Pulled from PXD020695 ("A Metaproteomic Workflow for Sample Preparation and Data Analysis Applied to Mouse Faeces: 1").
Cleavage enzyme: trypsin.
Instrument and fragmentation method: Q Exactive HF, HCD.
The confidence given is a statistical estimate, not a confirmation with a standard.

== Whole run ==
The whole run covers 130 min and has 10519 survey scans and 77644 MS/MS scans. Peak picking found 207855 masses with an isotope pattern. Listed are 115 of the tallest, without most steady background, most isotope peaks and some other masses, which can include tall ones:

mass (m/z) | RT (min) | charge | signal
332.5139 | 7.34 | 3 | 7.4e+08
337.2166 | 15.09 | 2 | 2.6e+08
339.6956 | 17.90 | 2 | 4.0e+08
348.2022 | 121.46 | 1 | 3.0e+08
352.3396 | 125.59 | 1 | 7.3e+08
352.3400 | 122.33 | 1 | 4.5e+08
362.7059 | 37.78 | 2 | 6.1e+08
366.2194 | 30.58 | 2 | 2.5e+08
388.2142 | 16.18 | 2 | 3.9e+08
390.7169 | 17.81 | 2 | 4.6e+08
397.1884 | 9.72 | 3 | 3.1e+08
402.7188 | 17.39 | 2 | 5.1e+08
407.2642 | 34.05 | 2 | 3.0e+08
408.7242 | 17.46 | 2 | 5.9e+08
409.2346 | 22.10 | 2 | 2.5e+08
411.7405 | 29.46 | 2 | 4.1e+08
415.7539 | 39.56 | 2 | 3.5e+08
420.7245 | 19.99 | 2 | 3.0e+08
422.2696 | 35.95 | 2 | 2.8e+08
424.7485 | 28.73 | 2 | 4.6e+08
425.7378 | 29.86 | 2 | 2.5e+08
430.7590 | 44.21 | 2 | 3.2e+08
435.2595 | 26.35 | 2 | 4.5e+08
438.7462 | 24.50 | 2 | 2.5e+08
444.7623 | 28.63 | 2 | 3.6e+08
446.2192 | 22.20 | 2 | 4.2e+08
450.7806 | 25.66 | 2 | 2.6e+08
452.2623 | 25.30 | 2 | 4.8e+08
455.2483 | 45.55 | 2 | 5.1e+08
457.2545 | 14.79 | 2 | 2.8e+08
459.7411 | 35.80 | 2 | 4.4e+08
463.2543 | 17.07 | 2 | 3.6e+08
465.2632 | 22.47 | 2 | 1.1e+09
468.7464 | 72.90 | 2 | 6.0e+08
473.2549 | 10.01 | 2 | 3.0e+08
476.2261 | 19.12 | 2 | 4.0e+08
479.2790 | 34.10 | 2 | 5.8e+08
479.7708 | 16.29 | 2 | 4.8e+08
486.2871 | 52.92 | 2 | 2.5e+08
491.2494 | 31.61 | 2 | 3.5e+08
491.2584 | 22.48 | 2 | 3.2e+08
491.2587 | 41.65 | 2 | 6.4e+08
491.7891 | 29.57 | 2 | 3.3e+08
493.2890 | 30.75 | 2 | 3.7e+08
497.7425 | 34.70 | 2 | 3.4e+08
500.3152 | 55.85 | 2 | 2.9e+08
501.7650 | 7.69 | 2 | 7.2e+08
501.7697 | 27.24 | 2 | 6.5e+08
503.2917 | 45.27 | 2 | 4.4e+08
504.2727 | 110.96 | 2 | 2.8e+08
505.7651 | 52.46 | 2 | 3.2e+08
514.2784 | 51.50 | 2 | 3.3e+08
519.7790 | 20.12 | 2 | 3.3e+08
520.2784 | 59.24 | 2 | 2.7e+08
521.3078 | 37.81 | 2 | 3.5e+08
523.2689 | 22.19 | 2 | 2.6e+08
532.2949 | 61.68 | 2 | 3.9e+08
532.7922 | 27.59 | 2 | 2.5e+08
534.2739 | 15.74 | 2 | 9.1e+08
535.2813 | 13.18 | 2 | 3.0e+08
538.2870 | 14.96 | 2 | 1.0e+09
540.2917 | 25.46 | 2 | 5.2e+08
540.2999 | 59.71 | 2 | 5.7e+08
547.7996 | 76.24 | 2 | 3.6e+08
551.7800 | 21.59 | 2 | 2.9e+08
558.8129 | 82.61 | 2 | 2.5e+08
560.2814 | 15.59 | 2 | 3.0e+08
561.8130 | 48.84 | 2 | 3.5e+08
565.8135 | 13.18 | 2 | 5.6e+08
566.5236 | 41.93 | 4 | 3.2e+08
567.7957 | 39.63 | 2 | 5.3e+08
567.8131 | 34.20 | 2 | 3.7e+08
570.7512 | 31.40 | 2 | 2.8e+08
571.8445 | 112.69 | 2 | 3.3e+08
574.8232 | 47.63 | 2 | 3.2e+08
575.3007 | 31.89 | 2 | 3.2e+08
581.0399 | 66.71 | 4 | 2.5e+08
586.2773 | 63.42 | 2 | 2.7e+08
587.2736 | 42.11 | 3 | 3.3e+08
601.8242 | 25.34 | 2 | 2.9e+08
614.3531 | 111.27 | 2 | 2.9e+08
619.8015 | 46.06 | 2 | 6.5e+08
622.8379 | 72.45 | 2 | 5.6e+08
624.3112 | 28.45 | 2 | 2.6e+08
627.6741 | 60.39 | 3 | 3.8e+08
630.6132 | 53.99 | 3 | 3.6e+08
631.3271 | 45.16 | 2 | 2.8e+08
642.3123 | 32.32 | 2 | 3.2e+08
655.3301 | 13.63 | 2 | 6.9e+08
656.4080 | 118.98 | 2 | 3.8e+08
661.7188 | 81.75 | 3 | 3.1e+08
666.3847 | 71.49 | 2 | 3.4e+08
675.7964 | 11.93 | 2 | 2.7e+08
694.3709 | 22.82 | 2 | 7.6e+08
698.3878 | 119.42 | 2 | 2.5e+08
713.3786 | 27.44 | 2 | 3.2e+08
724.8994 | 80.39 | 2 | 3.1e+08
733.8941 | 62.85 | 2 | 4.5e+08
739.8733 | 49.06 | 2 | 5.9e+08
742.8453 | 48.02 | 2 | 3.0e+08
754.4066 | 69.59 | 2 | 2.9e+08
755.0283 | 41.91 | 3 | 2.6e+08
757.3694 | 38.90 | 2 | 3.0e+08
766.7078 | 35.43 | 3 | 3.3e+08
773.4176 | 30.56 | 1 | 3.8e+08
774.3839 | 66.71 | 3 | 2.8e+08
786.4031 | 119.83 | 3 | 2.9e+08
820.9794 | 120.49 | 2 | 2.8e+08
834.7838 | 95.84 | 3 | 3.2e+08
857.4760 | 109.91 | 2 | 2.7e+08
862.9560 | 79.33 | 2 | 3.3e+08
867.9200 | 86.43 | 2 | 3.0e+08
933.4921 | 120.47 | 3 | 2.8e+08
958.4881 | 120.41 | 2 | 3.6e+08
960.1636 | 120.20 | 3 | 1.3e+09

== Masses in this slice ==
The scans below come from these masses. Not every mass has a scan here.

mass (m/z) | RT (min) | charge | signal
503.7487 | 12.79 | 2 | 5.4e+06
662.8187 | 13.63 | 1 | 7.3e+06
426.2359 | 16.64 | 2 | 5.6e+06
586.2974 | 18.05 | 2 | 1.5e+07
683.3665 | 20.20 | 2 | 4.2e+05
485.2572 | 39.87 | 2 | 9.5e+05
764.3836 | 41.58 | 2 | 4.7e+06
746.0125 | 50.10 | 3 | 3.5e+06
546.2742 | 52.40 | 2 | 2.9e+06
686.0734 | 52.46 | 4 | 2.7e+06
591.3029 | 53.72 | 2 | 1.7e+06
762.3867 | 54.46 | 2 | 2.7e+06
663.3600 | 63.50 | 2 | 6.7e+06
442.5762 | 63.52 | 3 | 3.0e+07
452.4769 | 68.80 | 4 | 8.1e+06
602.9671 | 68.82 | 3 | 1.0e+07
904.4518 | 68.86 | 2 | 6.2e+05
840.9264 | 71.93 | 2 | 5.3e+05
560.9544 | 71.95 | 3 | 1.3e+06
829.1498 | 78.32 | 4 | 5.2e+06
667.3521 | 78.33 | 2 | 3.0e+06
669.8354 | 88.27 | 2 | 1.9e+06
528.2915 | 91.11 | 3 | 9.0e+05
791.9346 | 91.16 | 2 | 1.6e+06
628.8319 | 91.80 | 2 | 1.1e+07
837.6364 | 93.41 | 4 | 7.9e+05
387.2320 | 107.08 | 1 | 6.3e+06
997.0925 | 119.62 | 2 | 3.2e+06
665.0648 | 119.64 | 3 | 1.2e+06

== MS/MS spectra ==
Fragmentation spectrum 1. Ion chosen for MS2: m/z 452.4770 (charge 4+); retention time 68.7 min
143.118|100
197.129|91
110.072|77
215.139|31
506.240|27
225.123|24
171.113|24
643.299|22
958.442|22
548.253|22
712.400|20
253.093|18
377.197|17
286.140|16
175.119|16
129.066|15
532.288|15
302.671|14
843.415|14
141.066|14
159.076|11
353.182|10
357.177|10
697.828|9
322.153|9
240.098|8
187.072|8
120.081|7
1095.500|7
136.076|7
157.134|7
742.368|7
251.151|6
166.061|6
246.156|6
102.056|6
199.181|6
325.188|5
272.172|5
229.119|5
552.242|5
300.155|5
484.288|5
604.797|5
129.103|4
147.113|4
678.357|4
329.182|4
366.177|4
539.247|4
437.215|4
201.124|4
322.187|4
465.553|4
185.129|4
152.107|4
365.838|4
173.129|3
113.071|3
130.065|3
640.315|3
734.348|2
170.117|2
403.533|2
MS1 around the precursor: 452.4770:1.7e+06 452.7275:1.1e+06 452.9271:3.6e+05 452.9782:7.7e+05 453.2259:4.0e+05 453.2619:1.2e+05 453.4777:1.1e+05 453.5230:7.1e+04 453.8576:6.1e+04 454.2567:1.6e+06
Annotated peaks: 175.119 is y1 +R; 246.156 is y2 +A; 377.197 is y3 +M; 506.240 is y4 +E; 643.299 is y5 +H; 322.153 is y5²⁺; 742.368 is y6 +V; 843.415 is y7 +T; 958.442 is y8 +D; 1095.500 is y9 +H; 548.253 is y9²⁺; 365.838 is y9³⁺; 604.797 is y10²⁺ +I; 403.533 is y10³⁺; 640.315 is y11²⁺ +A; 697.828 is y12²⁺ +D; 465.553 is y12³⁺; 300.155 is b3 +ELG; 539.247 is y9-H2O²⁺; 225.123 is b2-H2O; 102.056 is a1; 215.139 is a2; 143.118 is internal LG-CO; 157.134 is internal AI-CO; 159.076 is internal DA-CO; 171.113 is internal LG; 173.129 is internal TV-CO; 185.129 is internal AI; 187.072 is internal DA; 201.124 is internal TV; 229.119 is internal LD; 251.151 is internal IH; 253.093 is internal HD; 286.140 is internal GLD; 322.187 is internal AIH; 357.177 is internal GLDA; 366.177 is internal IHD; 437.215 is internal DAIH; 110.072 is H immonium
Ranked matches:
1. ELGLDAIHDTVHEMAR	99%

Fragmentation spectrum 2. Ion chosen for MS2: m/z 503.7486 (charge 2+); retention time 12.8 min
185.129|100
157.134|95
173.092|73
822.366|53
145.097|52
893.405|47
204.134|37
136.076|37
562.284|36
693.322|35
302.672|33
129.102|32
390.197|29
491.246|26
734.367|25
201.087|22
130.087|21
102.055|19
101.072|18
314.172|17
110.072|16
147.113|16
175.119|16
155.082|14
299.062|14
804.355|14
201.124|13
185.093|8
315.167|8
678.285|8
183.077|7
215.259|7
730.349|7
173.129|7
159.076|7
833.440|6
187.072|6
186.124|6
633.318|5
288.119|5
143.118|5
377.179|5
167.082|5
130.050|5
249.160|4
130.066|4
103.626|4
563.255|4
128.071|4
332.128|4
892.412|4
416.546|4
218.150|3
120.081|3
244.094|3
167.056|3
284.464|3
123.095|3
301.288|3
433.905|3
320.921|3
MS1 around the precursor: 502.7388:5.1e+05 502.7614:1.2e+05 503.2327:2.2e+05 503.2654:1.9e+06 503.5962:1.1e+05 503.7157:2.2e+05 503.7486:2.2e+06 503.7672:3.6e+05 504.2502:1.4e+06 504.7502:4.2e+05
Annotated peaks: 147.113 is y1 +K; 204.134 is y2 +G; 390.197 is y4 +GE; 491.246 is y5 +T; 562.284 is y6 +A; 693.322 is y7 +M; 822.366 is y8 +E; 893.405 is y9 +A; 185.129 is b2 +IA; 314.172 is b3 +E; 129.102 is y1-H2O; 130.087 is y1-NH3; 186.124 is y2-H2O; 315.167 is y3-H2O; 804.355 is y8-H2O; 157.134 is a2; 145.097 is internal AT-CO; 155.082 is internal AT-H2O; 159.076 is internal TG; 173.092 is internal AT; 183.077 is internal AE-H2O; 187.072 is internal GE; 201.087 is internal AE; 244.094 is internal GEG; 288.119 is internal TGE; 332.128 is internal AEM; 102.055 is E immonium
Ranked matches:
1. IAEMATGEGK	99%

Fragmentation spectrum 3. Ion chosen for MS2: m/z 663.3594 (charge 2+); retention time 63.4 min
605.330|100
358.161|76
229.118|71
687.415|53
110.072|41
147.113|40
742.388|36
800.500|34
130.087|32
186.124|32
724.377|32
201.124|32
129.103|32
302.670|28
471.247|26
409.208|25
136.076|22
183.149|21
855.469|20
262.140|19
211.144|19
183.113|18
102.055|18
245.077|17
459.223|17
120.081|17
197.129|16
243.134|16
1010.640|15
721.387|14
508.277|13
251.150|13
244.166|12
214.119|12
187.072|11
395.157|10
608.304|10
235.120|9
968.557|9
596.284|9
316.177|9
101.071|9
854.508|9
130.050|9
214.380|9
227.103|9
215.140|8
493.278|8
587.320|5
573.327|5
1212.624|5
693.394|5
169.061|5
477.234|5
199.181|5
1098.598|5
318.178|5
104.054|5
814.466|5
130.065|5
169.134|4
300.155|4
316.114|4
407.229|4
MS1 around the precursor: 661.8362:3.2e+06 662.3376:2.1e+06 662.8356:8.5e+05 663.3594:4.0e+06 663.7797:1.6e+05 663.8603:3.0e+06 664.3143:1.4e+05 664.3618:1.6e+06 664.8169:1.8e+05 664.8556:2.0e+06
Annotated peaks: 147.113 is y1 +K; 262.140 is y2 +D; 409.208 is y3 +F; 508.277 is y4 +V; 605.330 is y5 +P; 742.388 is y6 +H; 855.469 is y7 +L; 968.557 is y8 +L; 1212.624 is y10 +DE; 229.118 is b2 +LD; 358.161 is b3 +E; 471.247 is b4 +L; 721.387 is b6 +LH; 129.103 is y1-H2O; 130.087 is y1-NH3; 587.320 is y5-H2O; 724.377 is y6-H2O; 201.124 is a2; 693.394 is a6; 169.134 is internal PV-CO; 197.129 is internal PV; 215.140 is internal EL-CO; 235.120 is internal HP; 243.134 is internal EL; 245.077 is internal DE; 251.150 is internal LH; 459.223 is internal PVFD; 493.278 is internal ELLH; 102.055 is E immonium; 110.072 is H immonium; 120.081 is F immonium
Ranked matches:
1. LDELLHPVFDK	99%

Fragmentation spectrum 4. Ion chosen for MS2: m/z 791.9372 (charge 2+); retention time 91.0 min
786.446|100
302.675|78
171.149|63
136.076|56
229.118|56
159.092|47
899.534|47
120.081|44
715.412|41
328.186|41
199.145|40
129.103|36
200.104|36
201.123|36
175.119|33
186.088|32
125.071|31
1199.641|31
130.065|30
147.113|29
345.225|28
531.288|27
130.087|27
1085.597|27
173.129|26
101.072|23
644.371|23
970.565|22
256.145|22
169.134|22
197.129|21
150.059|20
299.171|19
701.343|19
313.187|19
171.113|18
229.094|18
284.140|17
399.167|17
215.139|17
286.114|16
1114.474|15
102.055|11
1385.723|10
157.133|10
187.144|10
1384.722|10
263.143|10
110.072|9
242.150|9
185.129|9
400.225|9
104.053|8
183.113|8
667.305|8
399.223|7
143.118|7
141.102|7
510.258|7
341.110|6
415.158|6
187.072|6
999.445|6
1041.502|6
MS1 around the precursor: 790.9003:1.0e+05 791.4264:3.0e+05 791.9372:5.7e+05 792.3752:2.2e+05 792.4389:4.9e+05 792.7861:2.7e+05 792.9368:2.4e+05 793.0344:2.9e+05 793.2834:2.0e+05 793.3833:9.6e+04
Annotated peaks: 175.119 is y1 +R; 345.225 is y3 +AV; 531.288 is y5 +AD; 644.371 is y6 +I; 715.412 is y7 +A; 786.446 is y8 +A; 899.534 is y9 +I; 970.565 is y10 +A; 1085.597 is y11 +D; 1199.641 is y12 +N; 1384.722 is y14 +GQ; 199.145 is b2 +VV; 667.305 is b7-NH3; 171.149 is a2; 415.158 is internal GQND; 101.072 is Q immonium; 1385.723 is y14 M+1
Ranked matches:
1. VVGQNDAIAAIADAVR	99%

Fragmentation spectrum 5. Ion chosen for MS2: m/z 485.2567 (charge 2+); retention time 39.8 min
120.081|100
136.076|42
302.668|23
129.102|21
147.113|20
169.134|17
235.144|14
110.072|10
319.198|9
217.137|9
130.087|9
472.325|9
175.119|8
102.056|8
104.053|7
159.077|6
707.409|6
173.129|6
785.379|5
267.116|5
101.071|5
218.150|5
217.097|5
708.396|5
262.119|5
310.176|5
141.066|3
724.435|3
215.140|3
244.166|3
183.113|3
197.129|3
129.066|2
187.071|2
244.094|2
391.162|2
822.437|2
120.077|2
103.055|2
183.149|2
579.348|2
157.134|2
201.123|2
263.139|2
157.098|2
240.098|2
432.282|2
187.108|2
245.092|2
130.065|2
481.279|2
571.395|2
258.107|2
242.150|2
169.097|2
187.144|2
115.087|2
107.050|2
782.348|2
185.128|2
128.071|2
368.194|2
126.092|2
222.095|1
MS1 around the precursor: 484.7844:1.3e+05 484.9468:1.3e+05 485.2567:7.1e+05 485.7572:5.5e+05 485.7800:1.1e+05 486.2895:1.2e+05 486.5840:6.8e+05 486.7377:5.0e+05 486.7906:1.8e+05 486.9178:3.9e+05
Annotated peaks: 147.113 is y1 +K; 218.150 is y2 +A; 319.198 is y3 +T; 432.282 is y4 +I; 579.348 is y5 +F; 708.396 is y6 +E; 822.437 is y7 +N; 262.119 is b2 +FN; 391.162 is b3 +E; 129.102 is y1-H2O; 130.087 is y1-NH3; 201.123 is y2-NH3; 245.092 is b2-NH3; 102.056 is E immonium; 120.081 is F immonium
Ranked matches:
1. FNEFITAK	99%

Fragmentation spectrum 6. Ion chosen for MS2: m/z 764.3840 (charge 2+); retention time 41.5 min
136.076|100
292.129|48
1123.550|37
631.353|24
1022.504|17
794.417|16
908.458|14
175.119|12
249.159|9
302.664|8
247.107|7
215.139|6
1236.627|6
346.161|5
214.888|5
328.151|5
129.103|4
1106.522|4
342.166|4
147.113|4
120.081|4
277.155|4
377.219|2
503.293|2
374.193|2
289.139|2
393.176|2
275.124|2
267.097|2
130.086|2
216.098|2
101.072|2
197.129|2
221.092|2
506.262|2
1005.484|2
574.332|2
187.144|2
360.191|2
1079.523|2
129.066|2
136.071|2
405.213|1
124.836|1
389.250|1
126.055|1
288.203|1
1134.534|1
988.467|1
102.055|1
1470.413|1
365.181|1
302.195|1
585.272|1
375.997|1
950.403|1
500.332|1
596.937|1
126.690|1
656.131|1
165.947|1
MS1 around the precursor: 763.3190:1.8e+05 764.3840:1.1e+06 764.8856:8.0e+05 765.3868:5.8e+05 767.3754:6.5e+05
Annotated peaks: 175.119 is y1 +R; 288.203 is y2 +L; 389.250 is y3 +T; 503.293 is y4 +N; 574.332 is y5 +A; 631.353 is y6 +G; 794.417 is y7 +Y; 908.458 is y8 +N; 1022.504 is y9 +N; 1123.550 is y10 +T; 1236.627 is y11 +I; 129.066 is b2 +GA; 292.129 is b3 +Y; 405.213 is b4 +I; 506.262 is b5 +T; 1005.484 is y9-NH3; 1106.522 is y10-NH3; 101.072 is a2; 377.219 is a4; 187.144 is internal IT-CO; 197.129 is internal IT-H2O; 215.139 is internal IT; 216.098 is internal TN; 221.092 is internal YG; 249.159 is internal YI-CO; 277.155 is internal YI; 136.076 is Y immonium
Ranked matches:
1. GAYITNNYGANTLR	99%

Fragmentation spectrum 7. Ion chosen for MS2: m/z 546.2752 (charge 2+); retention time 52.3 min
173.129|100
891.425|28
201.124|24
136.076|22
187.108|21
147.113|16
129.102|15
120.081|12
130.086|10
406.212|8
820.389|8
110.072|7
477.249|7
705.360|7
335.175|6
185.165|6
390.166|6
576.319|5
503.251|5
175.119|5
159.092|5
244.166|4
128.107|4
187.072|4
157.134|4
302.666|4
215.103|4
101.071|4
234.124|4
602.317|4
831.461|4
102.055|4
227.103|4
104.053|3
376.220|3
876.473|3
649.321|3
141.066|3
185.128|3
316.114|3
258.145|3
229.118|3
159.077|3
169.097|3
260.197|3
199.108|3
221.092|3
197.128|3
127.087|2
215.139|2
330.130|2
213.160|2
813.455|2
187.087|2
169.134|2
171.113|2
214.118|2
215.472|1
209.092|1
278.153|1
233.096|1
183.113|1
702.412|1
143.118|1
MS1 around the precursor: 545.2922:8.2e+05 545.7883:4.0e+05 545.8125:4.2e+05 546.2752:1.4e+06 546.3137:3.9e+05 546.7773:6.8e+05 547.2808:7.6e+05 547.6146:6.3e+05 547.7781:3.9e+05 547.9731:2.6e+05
Annotated peaks: 147.113 is y1 +K; 278.153 is y2 +M; 335.175 is y3 +G; 406.212 is y4 +A; 477.249 is y5 +A; 576.319 is y6 +V; 705.360 is y7 +E; 820.389 is y8 +D; 891.425 is y9 +A; 201.124 is b2 +SI; 129.102 is y1-H2O; 130.086 is y1-NH3; 183.113 is b2-H2O; 173.129 is a2; 244.166 is a3; 143.118 is internal VA-CO; 157.134 is internal IA-CO; 159.077 is internal AD-CO; 171.113 is internal VA; 185.128 is internal IA; 187.072 is internal AD; 229.118 is internal EV; 316.114 is internal ADE; 102.055 is E immonium; 104.053 is M immonium
Ranked matches:
1. SIADEVAAGMK	99%

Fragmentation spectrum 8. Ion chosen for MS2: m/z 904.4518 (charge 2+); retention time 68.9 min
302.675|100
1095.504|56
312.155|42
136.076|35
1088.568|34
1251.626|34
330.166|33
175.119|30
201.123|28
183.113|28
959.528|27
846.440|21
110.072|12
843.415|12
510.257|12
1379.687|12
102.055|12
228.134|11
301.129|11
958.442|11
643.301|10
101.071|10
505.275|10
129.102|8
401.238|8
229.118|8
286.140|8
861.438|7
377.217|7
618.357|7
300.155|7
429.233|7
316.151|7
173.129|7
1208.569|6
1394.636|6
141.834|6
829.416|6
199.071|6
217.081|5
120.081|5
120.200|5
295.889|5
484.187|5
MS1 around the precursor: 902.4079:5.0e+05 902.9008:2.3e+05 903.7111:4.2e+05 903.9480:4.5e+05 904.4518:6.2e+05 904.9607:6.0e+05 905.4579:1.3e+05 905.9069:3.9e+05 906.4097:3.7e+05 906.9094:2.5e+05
Annotated peaks: 175.119 is y1 +R; 643.301 is y5; 843.415 is y7 +TV; 958.442 is y8 +D; 1095.504 is y9 +H; 1208.569 is y10 +I; 1394.636 is y12 +DA; 300.155 is b3 +ELG; 510.257 is b5-H2O; 102.055 is a1; 286.140 is internal GLD; 316.151 is internal DTV; 110.072 is H immonium
Ranked matches:
1. ELGLDAIHDTVHEMAR selected as M+1	99%

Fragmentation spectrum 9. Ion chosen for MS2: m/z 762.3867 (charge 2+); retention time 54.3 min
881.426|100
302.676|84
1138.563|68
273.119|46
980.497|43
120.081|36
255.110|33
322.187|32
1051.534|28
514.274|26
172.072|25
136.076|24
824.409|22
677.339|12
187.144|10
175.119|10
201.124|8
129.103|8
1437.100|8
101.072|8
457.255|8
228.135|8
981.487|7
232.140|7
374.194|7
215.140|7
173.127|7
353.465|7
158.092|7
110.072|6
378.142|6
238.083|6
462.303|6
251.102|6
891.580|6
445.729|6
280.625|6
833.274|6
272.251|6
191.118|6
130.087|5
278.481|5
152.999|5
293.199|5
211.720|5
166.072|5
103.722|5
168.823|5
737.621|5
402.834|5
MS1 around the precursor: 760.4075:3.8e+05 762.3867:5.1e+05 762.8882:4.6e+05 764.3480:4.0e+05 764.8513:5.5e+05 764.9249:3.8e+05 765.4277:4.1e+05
Annotated peaks: 175.119 is y1 +R; 232.140 is y2 +G; 457.255 is y4 +PQ; 514.274 is y5 +G; 677.339 is y6 +Y; 824.409 is y7 +F; 881.426 is y8 +G; 980.497 is y9 +V; 1051.534 is y10 +A; 1138.563 is y11 +S; 172.072 is b2 +GN; 273.119 is b3 +T; 158.092 is y1-NH3; 255.110 is b3-H2O; 173.127 is internal IS-CO; 187.144 is internal TI-CO; 201.124 is internal IS; 215.140 is internal TI; 228.135 is internal AVG; 101.072 is Q immonium; 120.081 is F immonium; 136.076 is Y immonium
Ranked matches:
1. GNTISAVGFYGPQGR	99%

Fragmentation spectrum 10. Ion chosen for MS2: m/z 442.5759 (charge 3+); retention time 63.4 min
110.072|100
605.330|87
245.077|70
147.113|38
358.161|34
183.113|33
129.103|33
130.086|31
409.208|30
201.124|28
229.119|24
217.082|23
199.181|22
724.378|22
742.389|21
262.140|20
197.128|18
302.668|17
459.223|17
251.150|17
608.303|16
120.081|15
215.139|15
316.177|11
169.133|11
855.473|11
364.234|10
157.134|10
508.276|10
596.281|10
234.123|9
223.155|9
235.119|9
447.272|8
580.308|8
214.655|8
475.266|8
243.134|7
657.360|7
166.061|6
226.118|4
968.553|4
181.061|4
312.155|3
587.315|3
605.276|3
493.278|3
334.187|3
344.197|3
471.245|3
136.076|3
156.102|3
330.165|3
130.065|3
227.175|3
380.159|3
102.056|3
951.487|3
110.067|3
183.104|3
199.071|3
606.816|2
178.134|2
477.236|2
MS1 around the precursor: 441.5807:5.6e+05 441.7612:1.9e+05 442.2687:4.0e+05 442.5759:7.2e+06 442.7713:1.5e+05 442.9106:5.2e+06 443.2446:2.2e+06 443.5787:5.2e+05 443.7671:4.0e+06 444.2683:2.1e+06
Same neutral mass as scan 3, in a different charge state and at about the same time. Shared peaks include that scan's y1, y2, y3, y4, y5, y6, y7 and y8.
Annotated peaks: 147.113 is y1 +K; 262.140 is y2 +D; 409.208 is y3 +F; 508.276 is y4 +V; 605.330 is y5 +P; 742.389 is y6 +H; 855.473 is y7 +L; 968.553 is y8 +L; 606.816 is y10²⁺ +DE; 229.119 is b2 +LD; 358.161 is b3 +E; 471.245 is b4 +L; 129.103 is y1-H2O; 130.086 is y1-NH3; 587.315 is y5-H2O; 724.378 is y6-H2O; 201.124 is a2; 330.165 is a3; 169.133 is internal PV-CO; 197.128 is internal PV; 199.181 is internal LL-CO; 215.139 is internal EL-CO; 217.082 is internal DE-CO; 223.155 is internal LH-CO; 227.175 is internal LL; 235.119 is internal HP; 243.134 is internal EL; 245.077 is internal DE; 251.150 is internal LH; 334.187 is internal HPV; 344.197 is internal PVF; 364.234 is internal LLH; 447.272 is internal LHPV; 459.223 is internal PVFD; 493.278 is internal ELLH; 102.056 is E immonium; 110.072 is H immonium; 120.081 is F immonium
Ranked matches:
1. LDELLHPVFDK	99%

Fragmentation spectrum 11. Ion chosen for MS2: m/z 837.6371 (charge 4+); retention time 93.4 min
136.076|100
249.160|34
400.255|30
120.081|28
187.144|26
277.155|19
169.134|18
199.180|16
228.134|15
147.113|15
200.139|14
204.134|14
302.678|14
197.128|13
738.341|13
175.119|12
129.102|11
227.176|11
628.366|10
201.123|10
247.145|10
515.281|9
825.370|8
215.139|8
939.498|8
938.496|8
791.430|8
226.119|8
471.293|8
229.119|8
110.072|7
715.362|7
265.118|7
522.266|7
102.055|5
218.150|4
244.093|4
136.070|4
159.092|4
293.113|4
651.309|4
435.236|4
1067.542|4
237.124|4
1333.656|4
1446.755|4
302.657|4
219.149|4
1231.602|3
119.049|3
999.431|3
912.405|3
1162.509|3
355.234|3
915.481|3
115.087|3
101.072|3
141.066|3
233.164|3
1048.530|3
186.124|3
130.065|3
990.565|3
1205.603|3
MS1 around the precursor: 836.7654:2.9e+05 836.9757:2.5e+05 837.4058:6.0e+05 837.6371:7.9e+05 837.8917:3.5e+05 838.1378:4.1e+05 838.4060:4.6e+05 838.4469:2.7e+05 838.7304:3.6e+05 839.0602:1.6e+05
Annotated peaks: 175.119 is y1 +R; 435.236 is y3 +PY; 522.266 is y4 +S; 651.309 is y5 +E; 738.341 is y6 +S; 825.370 is y7 +S; 912.405 is y8 +S; 999.431 is y9 +S; 277.155 is b2 +IY; 249.160 is a2; 102.055 is E immonium; 110.072 is H immonium; 120.081 is F immonium; 136.076 is Y immonium; 159.092 is W immonium
Ranked matches:
1. IYLDYVMNHTGTAHPWFTEASSSSESPYR selected as M+1	85%

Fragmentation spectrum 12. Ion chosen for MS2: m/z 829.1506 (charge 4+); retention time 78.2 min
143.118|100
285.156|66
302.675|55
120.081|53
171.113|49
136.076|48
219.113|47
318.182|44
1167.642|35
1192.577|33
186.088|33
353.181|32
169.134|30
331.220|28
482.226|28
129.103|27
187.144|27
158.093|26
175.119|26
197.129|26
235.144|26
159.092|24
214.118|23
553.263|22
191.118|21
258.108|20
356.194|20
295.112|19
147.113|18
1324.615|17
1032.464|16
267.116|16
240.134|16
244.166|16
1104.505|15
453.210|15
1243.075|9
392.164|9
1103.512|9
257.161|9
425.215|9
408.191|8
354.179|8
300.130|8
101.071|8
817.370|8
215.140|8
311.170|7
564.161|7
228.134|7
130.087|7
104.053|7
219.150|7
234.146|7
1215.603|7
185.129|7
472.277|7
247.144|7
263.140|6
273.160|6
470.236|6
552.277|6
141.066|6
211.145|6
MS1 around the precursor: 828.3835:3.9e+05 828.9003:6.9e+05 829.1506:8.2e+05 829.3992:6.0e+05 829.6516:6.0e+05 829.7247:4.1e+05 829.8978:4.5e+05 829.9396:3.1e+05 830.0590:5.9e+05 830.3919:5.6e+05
Annotated peaks: 175.119 is y1 +R; 331.220 is y2 +R; 273.160 is y4²⁺ +VD; 1243.075 is y21²⁺; 171.113 is b2 +AV; 285.156 is b3 +N; 356.194 is b4 +A; 470.236 is b6 +GG; 158.093 is y1-NH3; 453.210 is b6-NH3; 143.118 is a2; 257.161 is a3; 186.088 is internal AGG; 214.118 is internal GGV; 228.134 is internal GVA; 300.130 is internal NAGG; 101.071 is Q immonium; 104.053 is M immonium; 159.092 is W immonium
Ranked matches:
1. AVNAGGVATSGLEMSQNAEHLQWSAEEVDRR selected as M+1	90%

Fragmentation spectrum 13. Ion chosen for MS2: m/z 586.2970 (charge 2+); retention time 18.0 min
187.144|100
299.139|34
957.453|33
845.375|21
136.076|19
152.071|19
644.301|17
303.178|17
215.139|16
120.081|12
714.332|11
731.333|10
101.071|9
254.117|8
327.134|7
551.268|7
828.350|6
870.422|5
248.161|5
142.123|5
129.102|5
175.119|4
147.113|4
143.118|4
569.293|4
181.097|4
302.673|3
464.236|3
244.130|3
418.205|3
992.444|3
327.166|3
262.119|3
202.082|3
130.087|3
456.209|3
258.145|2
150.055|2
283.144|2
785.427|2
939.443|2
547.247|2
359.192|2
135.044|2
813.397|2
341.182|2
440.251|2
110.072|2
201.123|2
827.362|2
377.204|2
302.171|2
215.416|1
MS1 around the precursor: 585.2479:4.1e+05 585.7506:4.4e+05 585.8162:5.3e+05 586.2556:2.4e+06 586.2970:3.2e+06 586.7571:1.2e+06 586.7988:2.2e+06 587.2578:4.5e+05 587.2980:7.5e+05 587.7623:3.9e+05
Annotated peaks: 147.113 is y1 +K; 248.161 is y2 +T; 377.204 is y3 +E; 464.236 is y4 +S; 551.268 is y5 +S; 714.332 is y6 +Y; 813.397 is y7 +V; 870.422 is y8 +G; 957.453 is y9 +S; 215.139 is b2 +TI; 302.171 is b3 +S; 359.192 is b4 +G; 129.102 is y1-H2O; 130.087 is y1-NH3; 939.443 is y9-H2O; 341.182 is b4-H2O; 440.251 is b5-H2O; 187.144 is a2; 201.123 is internal IS; 244.130 is internal SGV; 258.145 is internal ISG; 136.076 is Y immonium
Ranked matches:
1. TISGVYSSETK	99%

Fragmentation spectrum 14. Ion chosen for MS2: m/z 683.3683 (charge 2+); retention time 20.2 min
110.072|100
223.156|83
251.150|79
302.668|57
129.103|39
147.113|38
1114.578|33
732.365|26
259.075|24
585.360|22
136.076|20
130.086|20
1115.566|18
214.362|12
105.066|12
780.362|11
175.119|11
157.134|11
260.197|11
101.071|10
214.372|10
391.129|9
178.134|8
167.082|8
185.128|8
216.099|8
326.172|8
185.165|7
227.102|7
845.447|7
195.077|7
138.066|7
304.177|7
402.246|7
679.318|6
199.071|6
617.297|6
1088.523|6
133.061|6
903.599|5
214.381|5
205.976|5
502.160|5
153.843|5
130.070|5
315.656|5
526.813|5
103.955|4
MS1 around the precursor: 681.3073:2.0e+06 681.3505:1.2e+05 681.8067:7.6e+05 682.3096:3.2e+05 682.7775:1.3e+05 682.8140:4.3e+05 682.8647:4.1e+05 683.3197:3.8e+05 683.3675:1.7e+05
Annotated peaks: 147.113 is y1 +K; 260.197 is y2 +L; 585.360 is y5 +PEV; 1114.578 is y10; 251.150 is b2 +HL; 679.318 is b6; 780.362 is b7 +T; 129.103 is y1-H2O; 130.086 is y1-NH3; 304.177 is b3-H2O; 223.156 is a2; 157.134 is internal LA-CO; 185.128 is internal LA; 216.099 is internal NT; 227.102 is internal PE; 326.172 is internal PEV; 110.072 is H immonium
Ranked matches:
1. HLAENNTPEVLK selected as M+1	85%

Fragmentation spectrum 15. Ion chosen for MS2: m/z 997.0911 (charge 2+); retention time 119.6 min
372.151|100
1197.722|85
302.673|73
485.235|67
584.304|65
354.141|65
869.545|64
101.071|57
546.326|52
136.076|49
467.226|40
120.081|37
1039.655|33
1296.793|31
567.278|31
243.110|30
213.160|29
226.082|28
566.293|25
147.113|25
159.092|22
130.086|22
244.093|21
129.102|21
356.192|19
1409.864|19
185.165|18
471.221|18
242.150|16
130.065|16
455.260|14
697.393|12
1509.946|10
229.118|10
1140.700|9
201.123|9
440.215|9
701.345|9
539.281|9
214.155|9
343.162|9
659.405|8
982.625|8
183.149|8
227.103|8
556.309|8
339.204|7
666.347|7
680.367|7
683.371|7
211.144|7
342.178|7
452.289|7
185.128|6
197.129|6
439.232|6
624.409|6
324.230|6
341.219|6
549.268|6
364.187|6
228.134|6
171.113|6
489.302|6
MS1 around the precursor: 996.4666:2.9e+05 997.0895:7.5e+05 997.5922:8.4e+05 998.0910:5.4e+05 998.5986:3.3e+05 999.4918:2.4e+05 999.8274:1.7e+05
Annotated peaks: 147.113 is y1 +K; 489.302 is y5; 546.326 is y6 +G; 659.405 is y7 +I; 869.545 is y9 +PL; 982.625 is y10 +L; 1039.655 is y11 +G; 1140.700 is y12 +T; 1197.722 is y13 +G; 1296.793 is y14 +V; 1409.864 is y15 +I; 244.093 is b2 +EN; 372.151 is b3 +Q; 485.235 is b4 +I; 584.304 is b5 +V; 697.393 is b6 +I; 129.102 is y1-H2O; 130.086 is y1-NH3; 201.123 is y2-NH3; 226.082 is b2-H2O; 354.141 is b3-H2O; 467.226 is b4-H2O; 566.293 is b5-H2O; 567.278 is b5-NH3; 680.367 is b6-NH3; 556.309 is a5; 171.113 is internal GL; 183.149 is internal LP-CO; 185.128 is internal LA; 185.165 is internal IV-CO; 211.144 is internal LP; 213.160 is internal IV; 214.155 is internal QI-CO; 242.150 is internal QI; 243.110 is internal NQ; 324.230 is internal LPL; 341.219 is internal QIV; 356.192 is internal NQI; 452.289 is internal PLIGA; 455.260 is internal NQIV; 101.071 is Q immonium
Ranked matches:
1. ENQIVIVGTGLPLIGASLAK	99%

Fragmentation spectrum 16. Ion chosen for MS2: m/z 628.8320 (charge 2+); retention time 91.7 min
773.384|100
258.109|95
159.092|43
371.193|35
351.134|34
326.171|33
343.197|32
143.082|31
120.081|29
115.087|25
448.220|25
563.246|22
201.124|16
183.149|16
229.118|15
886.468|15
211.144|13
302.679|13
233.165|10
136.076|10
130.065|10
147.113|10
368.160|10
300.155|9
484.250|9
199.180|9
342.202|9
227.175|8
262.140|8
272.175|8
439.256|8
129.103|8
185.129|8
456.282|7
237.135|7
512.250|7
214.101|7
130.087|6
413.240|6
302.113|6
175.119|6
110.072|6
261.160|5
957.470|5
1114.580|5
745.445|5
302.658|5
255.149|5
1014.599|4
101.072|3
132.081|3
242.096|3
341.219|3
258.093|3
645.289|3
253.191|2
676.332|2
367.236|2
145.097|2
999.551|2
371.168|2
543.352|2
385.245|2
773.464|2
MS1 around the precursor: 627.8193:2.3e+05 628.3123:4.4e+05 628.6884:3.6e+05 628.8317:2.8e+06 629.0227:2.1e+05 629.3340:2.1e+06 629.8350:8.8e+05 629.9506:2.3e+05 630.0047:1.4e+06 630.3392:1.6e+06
Annotated peaks: 147.113 is y1 +K; 262.140 is y2 +D; 448.220 is y3 +W; 563.246 is y4 +D; 676.332 is y5 +I; 773.384 is y6 +P; 886.468 is y7 +L; 999.551 is y8 +L; 1114.580 is y9 +D; 143.082 is b2 +AA; 258.109 is b3 +D; 371.193 is b4 +L; 129.103 is y1-H2O; 130.087 is y1-NH3; 115.087 is a2; 343.197 is a4; 183.149 is internal LP-CO; 199.180 is internal LL-CO; 201.124 is internal DL-CO; 211.144 is internal LP; 227.175 is internal LL; 229.118 is internal DL; 300.155 is internal ADL; 302.113 is internal DW; 326.171 is internal PID; 342.202 is internal DLL; 413.240 is internal ADLL; 439.256 is internal DLLP; 512.250 is internal PIDW; 159.092 is W immonium
Ranked matches:
1. AADLLPIDWDK	99%

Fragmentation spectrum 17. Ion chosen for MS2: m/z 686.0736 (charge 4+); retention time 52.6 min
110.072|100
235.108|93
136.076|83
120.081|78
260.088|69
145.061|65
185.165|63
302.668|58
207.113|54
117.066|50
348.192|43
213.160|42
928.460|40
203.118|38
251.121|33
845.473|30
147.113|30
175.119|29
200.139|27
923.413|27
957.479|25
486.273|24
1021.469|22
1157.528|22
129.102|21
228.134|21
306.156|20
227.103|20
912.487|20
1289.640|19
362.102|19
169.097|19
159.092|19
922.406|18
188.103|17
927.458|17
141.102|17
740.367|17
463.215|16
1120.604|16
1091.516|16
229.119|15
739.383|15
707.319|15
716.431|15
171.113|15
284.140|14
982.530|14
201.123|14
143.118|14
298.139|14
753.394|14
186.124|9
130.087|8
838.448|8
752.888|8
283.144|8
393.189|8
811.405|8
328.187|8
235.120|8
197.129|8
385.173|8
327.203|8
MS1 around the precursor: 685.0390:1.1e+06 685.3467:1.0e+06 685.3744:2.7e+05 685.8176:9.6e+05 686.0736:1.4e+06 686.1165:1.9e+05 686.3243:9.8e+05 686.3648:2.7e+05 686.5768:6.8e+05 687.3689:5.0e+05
Annotated peaks: 175.119 is y1 +R; 716.431 is y6; 845.473 is y7 +E; 982.530 is y8 +H; 1289.640 is y11 +SGY; 957.479 is y17²⁺; 740.367 is y20³⁺ +PAH; 145.061 is b2 +SG; 260.088 is b3 +D; 117.066 is a2; 306.156 is internal PAH; 110.072 is H immonium; 120.081 is F immonium; 136.076 is Y immonium
Ranked matches:
1. SGDFDPAHPENNAVSGYHEEVIVTR selected as M+1	90%

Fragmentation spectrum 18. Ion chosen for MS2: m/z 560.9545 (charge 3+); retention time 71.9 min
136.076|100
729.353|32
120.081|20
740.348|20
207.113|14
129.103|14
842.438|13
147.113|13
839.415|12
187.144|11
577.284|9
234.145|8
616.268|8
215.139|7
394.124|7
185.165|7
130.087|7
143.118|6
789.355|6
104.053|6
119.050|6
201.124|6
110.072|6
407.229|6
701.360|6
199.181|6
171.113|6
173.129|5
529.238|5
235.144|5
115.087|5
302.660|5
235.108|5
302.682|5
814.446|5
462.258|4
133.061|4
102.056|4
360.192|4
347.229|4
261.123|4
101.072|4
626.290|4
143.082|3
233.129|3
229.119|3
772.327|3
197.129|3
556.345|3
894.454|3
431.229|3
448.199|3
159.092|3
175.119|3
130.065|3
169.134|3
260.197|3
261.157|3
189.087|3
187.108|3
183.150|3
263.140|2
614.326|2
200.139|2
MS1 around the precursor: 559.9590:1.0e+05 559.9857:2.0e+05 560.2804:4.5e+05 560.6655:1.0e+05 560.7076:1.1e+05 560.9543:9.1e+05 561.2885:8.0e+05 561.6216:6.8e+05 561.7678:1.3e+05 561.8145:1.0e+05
Annotated peaks: 147.113 is y1 +K; 234.145 is y2 +S; 347.229 is y3 +L; 462.258 is y4 +D; 577.284 is y5 +D; 740.348 is y6 +Y; 839.415 is y7 +V; 616.268 is b6; 729.353 is b7 +L; 842.438 is b8 +I; 129.103 is y1-H2O; 130.087 is y1-NH3; 189.087 is a2; 701.360 is a7; 814.446 is a8; 173.129 is internal LS-CO; 201.124 is internal LS; 229.119 is internal DL; 235.144 is internal VY-CO; 263.140 is internal VY; 394.124 is internal YDD; 136.076 is Y immonium
Ranked matches:
1. DTGRDALIVYDDLSK	99%

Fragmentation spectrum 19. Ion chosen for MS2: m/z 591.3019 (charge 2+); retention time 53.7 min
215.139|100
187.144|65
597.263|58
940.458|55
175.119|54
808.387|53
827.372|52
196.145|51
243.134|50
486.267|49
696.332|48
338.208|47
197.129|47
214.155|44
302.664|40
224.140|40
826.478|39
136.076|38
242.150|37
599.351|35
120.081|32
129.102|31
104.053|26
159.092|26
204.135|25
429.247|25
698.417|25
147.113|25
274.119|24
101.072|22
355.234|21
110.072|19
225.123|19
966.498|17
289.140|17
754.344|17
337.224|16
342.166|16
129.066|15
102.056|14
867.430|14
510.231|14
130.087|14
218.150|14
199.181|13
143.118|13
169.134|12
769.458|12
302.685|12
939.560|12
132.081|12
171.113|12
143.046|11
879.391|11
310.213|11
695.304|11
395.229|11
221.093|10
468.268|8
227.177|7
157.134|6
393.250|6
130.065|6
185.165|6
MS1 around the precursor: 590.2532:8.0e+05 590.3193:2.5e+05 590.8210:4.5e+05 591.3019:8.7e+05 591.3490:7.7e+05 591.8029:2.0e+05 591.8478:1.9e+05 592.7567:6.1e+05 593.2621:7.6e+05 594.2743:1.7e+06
Annotated peaks: 175.119 is y1 +R; 510.231 is y4 +GYD; 597.263 is y5 +S; 696.332 is y6 +V; 827.372 is y7 +M; 940.458 is y8 +L; 242.150 is b2 +QL; 355.234 is b3 +L; 224.140 is b2-H2O; 225.123 is b2-NH3; 337.224 is b3-H2O; 338.208 is b3-NH3; 468.268 is b4-H2O; 101.072 is a1; 214.155 is a2; 104.053 is M immonium; 136.076 is Y immonium
Ranked matches:
1. QLLMVSGYDR	95%

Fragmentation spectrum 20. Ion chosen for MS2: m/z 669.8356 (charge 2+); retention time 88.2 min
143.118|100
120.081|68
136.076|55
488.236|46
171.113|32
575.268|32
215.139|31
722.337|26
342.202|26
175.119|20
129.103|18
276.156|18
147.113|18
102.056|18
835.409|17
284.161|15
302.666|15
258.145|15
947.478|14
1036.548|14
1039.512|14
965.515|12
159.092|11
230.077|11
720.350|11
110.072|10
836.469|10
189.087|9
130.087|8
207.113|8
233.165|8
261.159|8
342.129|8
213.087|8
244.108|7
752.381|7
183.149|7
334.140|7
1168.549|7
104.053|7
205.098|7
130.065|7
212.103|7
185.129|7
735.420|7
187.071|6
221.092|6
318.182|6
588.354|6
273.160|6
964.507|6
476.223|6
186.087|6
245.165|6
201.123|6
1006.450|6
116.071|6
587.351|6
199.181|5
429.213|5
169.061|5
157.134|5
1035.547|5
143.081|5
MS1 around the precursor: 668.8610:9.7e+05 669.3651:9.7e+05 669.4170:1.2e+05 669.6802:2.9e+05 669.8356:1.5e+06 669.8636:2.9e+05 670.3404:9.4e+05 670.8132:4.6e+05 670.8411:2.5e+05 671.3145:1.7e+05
Annotated peaks: 147.113 is y1 +K; 276.156 is y2 +E; 488.236 is y4 +PD; 575.268 is y5 +S; 722.337 is y6 +F; 1039.512 is y9 +GFL; 1168.549 is y10 +E; 171.113 is b2 +GI; 129.103 is y1-H2O; 130.087 is y1-NH3; 258.145 is y2-H2O; 143.118 is a2; 169.061 is internal EG-H2O; 187.071 is internal EG; 205.098 is internal GF; 213.087 is internal PD; 233.165 is internal FL-CO; 261.159 is internal FL; 318.182 is internal GFL; 334.140 is internal EGF; 342.129 is internal PDE; 102.056 is E immonium; 120.081 is F immonium
Ranked matches:
1. GIEGFLFSPDEK	99%

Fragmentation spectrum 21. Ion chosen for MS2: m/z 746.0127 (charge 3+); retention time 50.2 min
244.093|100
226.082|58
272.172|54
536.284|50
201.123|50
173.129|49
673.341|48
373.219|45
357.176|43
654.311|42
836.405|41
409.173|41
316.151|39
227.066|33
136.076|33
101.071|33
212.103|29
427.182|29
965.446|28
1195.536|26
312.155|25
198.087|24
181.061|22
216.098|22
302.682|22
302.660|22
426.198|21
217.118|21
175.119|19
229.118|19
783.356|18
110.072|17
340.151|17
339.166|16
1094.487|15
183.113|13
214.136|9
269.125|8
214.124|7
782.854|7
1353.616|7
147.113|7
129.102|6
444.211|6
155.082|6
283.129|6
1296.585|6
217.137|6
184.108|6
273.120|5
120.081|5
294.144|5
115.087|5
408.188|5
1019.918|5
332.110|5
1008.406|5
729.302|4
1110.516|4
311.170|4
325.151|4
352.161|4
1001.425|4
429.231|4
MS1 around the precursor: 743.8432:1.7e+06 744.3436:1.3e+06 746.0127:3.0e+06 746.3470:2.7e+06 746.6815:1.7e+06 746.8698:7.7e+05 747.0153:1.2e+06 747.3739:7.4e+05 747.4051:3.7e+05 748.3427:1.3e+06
Annotated peaks: 175.119 is y1 +R; 272.172 is y2 +P; 373.219 is y3 +T; 536.284 is y4 +Y; 673.341 is y5 +H; 836.405 is y6 +Y; 965.446 is y7 +E; 1094.487 is y8 +E; 1195.536 is y9 +T; 1296.585 is y10 +T; 1353.616 is y11 +G; 782.854 is y13²⁺ +PN; 244.093 is b2 +QD; 357.176 is b3 +I; 444.211 is b4 +S; 226.082 is b2-H2O; 227.066 is b2-NH3; 339.166 is b3-H2O; 340.151 is b3-NH3; 426.198 is b4-H2O; 427.182 is b4-NH3; 654.311 is b6-H2O; 101.071 is a1; 216.098 is a2; 173.129 is internal IS-CO; 183.113 is internal IS-H2O; 184.108 is internal PN-CO; 201.123 is internal IS; 212.103 is internal PN; 229.118 is internal DI; 269.125 is internal PNG; 273.120 is internal NGT; 316.151 is internal DIS; 429.231 is internal DISL; 110.072 is H immonium; 136.076 is Y immonium
Ranked matches:
1. QDISLDPNGTTEEYHYTPR	99%

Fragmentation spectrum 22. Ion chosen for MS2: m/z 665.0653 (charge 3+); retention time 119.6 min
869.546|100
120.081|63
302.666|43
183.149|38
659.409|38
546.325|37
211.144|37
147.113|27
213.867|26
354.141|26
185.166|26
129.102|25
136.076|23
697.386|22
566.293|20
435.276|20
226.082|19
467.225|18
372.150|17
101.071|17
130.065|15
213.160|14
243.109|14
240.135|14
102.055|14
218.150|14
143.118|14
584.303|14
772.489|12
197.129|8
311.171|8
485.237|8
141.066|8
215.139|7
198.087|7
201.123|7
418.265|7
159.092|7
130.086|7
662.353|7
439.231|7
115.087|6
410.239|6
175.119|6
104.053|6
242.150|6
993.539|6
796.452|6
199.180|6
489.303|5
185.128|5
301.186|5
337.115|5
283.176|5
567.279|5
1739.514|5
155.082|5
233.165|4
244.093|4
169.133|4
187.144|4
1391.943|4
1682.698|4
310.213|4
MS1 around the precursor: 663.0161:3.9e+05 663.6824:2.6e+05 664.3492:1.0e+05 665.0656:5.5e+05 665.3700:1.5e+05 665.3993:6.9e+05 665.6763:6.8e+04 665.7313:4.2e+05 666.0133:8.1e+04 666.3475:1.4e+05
The same neutral mass as scan 15, in a different charge state and at about the same time. Shared peaks include that scan's b4, b5, b6, y1, y5, y6, y7 and y9.
Annotated peaks: 147.113 is y1 +K; 218.150 is y2 +A; 418.265 is y4 +SL; 489.303 is y5 +A; 546.325 is y6 +G; 659.409 is y7 +I; 772.489 is y8 +L; 869.546 is y9 +P; 435.276 is y9²⁺; 244.093 is b2 +EN; 372.150 is b3 +Q; 485.237 is b4 +I; 584.303 is b5 +V; 697.386 is b6 +I; 796.452 is b7 +V; 129.102 is y1-H2O; 130.086 is y1-NH3; 201.123 is y2-NH3; 226.082 is b2-H2O; 354.141 is b3-H2O; 467.225 is b4-H2O; 566.293 is b5-H2O; 567.279 is b5-NH3; 993.539 is b10-H2O; 102.055 is a1; 183.149 is internal LP-CO; 185.128 is internal LA; 185.166 is internal IV-CO; 211.144 is internal LP; 213.160 is internal IV; 242.150 is internal QI; 243.109 is internal NQ; 101.071 is Q immonium
Ranked matches:
1. ENQIVIVGTGLPLIGASLAK	99%

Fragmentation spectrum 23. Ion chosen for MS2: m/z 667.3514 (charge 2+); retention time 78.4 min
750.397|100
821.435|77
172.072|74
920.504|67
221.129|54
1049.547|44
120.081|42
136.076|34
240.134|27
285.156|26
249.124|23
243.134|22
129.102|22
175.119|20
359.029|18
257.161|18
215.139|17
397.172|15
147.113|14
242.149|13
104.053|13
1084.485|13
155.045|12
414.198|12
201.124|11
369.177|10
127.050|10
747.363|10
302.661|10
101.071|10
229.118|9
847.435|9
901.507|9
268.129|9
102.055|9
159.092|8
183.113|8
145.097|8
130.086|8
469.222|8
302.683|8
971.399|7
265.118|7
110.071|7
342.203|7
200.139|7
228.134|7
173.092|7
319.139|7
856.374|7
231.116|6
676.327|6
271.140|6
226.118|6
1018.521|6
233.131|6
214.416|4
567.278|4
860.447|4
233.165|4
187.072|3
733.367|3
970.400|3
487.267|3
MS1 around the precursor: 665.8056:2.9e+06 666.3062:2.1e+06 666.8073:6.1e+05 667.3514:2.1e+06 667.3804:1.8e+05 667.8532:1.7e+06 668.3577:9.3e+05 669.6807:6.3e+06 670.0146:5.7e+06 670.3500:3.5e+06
Annotated peaks: 175.119 is y1 +R; 469.222 is y3 +YM; 750.397 is y6 +PLA; 821.435 is y7 +A; 920.504 is y8 +V; 1049.547 is y9 +E; 172.072 is b2 +GN; 285.156 is b3 +I; 414.198 is b4 +E; 733.367 is y6-NH3; 155.045 is b2-NH3; 268.129 is b3-NH3; 397.172 is b4-NH3; 567.278 is b6-NH3; 257.161 is a3; 200.139 is internal NI-CO; 201.124 is internal EV-CO; 215.139 is internal IE-CO; 228.134 is internal NI; 229.118 is internal EV; 243.134 is internal IE; 342.203 is internal IEV; 102.055 is E immonium; 104.053 is M immonium; 136.076 is Y immonium
Ranked matches:
1. GNIEVAPLAYMR	99%

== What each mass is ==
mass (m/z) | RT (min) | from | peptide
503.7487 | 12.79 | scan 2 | IAEMATGEGK
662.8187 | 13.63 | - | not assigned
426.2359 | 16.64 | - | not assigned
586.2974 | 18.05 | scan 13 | TISGVYSSETK
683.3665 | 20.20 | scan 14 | HLAENNTPEVLK selected as M+1
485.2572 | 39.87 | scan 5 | FNEFITAK
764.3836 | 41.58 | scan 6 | GAYITNNYGANTLR
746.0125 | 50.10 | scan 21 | QDISLDPNGTTEEYHYTPR
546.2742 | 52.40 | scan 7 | SIADEVAAGMK
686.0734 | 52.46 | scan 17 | SGDFDPAHPENNAVSGYHEEVIVTR selected as M+1
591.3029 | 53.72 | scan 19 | QLLMVSGYDR
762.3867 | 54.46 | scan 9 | GNTISAVGFYGPQGR
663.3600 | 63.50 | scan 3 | LDELLHPVFDK
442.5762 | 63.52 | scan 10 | LDELLHPVFDK
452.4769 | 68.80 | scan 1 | ELGLDAIHDTVHEMAR
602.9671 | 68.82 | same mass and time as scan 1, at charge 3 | ELGLDAIHDTVHEMAR
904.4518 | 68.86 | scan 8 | ELGLDAIHDTVHEMAR selected as M+1
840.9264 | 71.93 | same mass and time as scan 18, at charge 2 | DTGRDALIVYDDLSK
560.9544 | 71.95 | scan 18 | DTGRDALIVYDDLSK
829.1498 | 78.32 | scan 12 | AVNAGGVATSGLEMSQNAEHLQWSAEEVDRR selected as M+1
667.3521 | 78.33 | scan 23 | GNIEVAPLAYMR
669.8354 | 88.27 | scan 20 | GIEGFLFSPDEK
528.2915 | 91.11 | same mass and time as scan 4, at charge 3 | VVGQNDAIAAIADAVR
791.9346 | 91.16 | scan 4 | VVGQNDAIAAIADAVR
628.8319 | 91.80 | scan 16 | AADLLPIDWDK
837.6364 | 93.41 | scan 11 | IYLDYVMNHTGTAHPWFTEASSSSESPYR selected as M+1
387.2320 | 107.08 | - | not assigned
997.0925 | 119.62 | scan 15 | ENQIVIVGTGLPLIGASLAK
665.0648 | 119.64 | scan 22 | ENQIVIVGTGLPLIGASLAK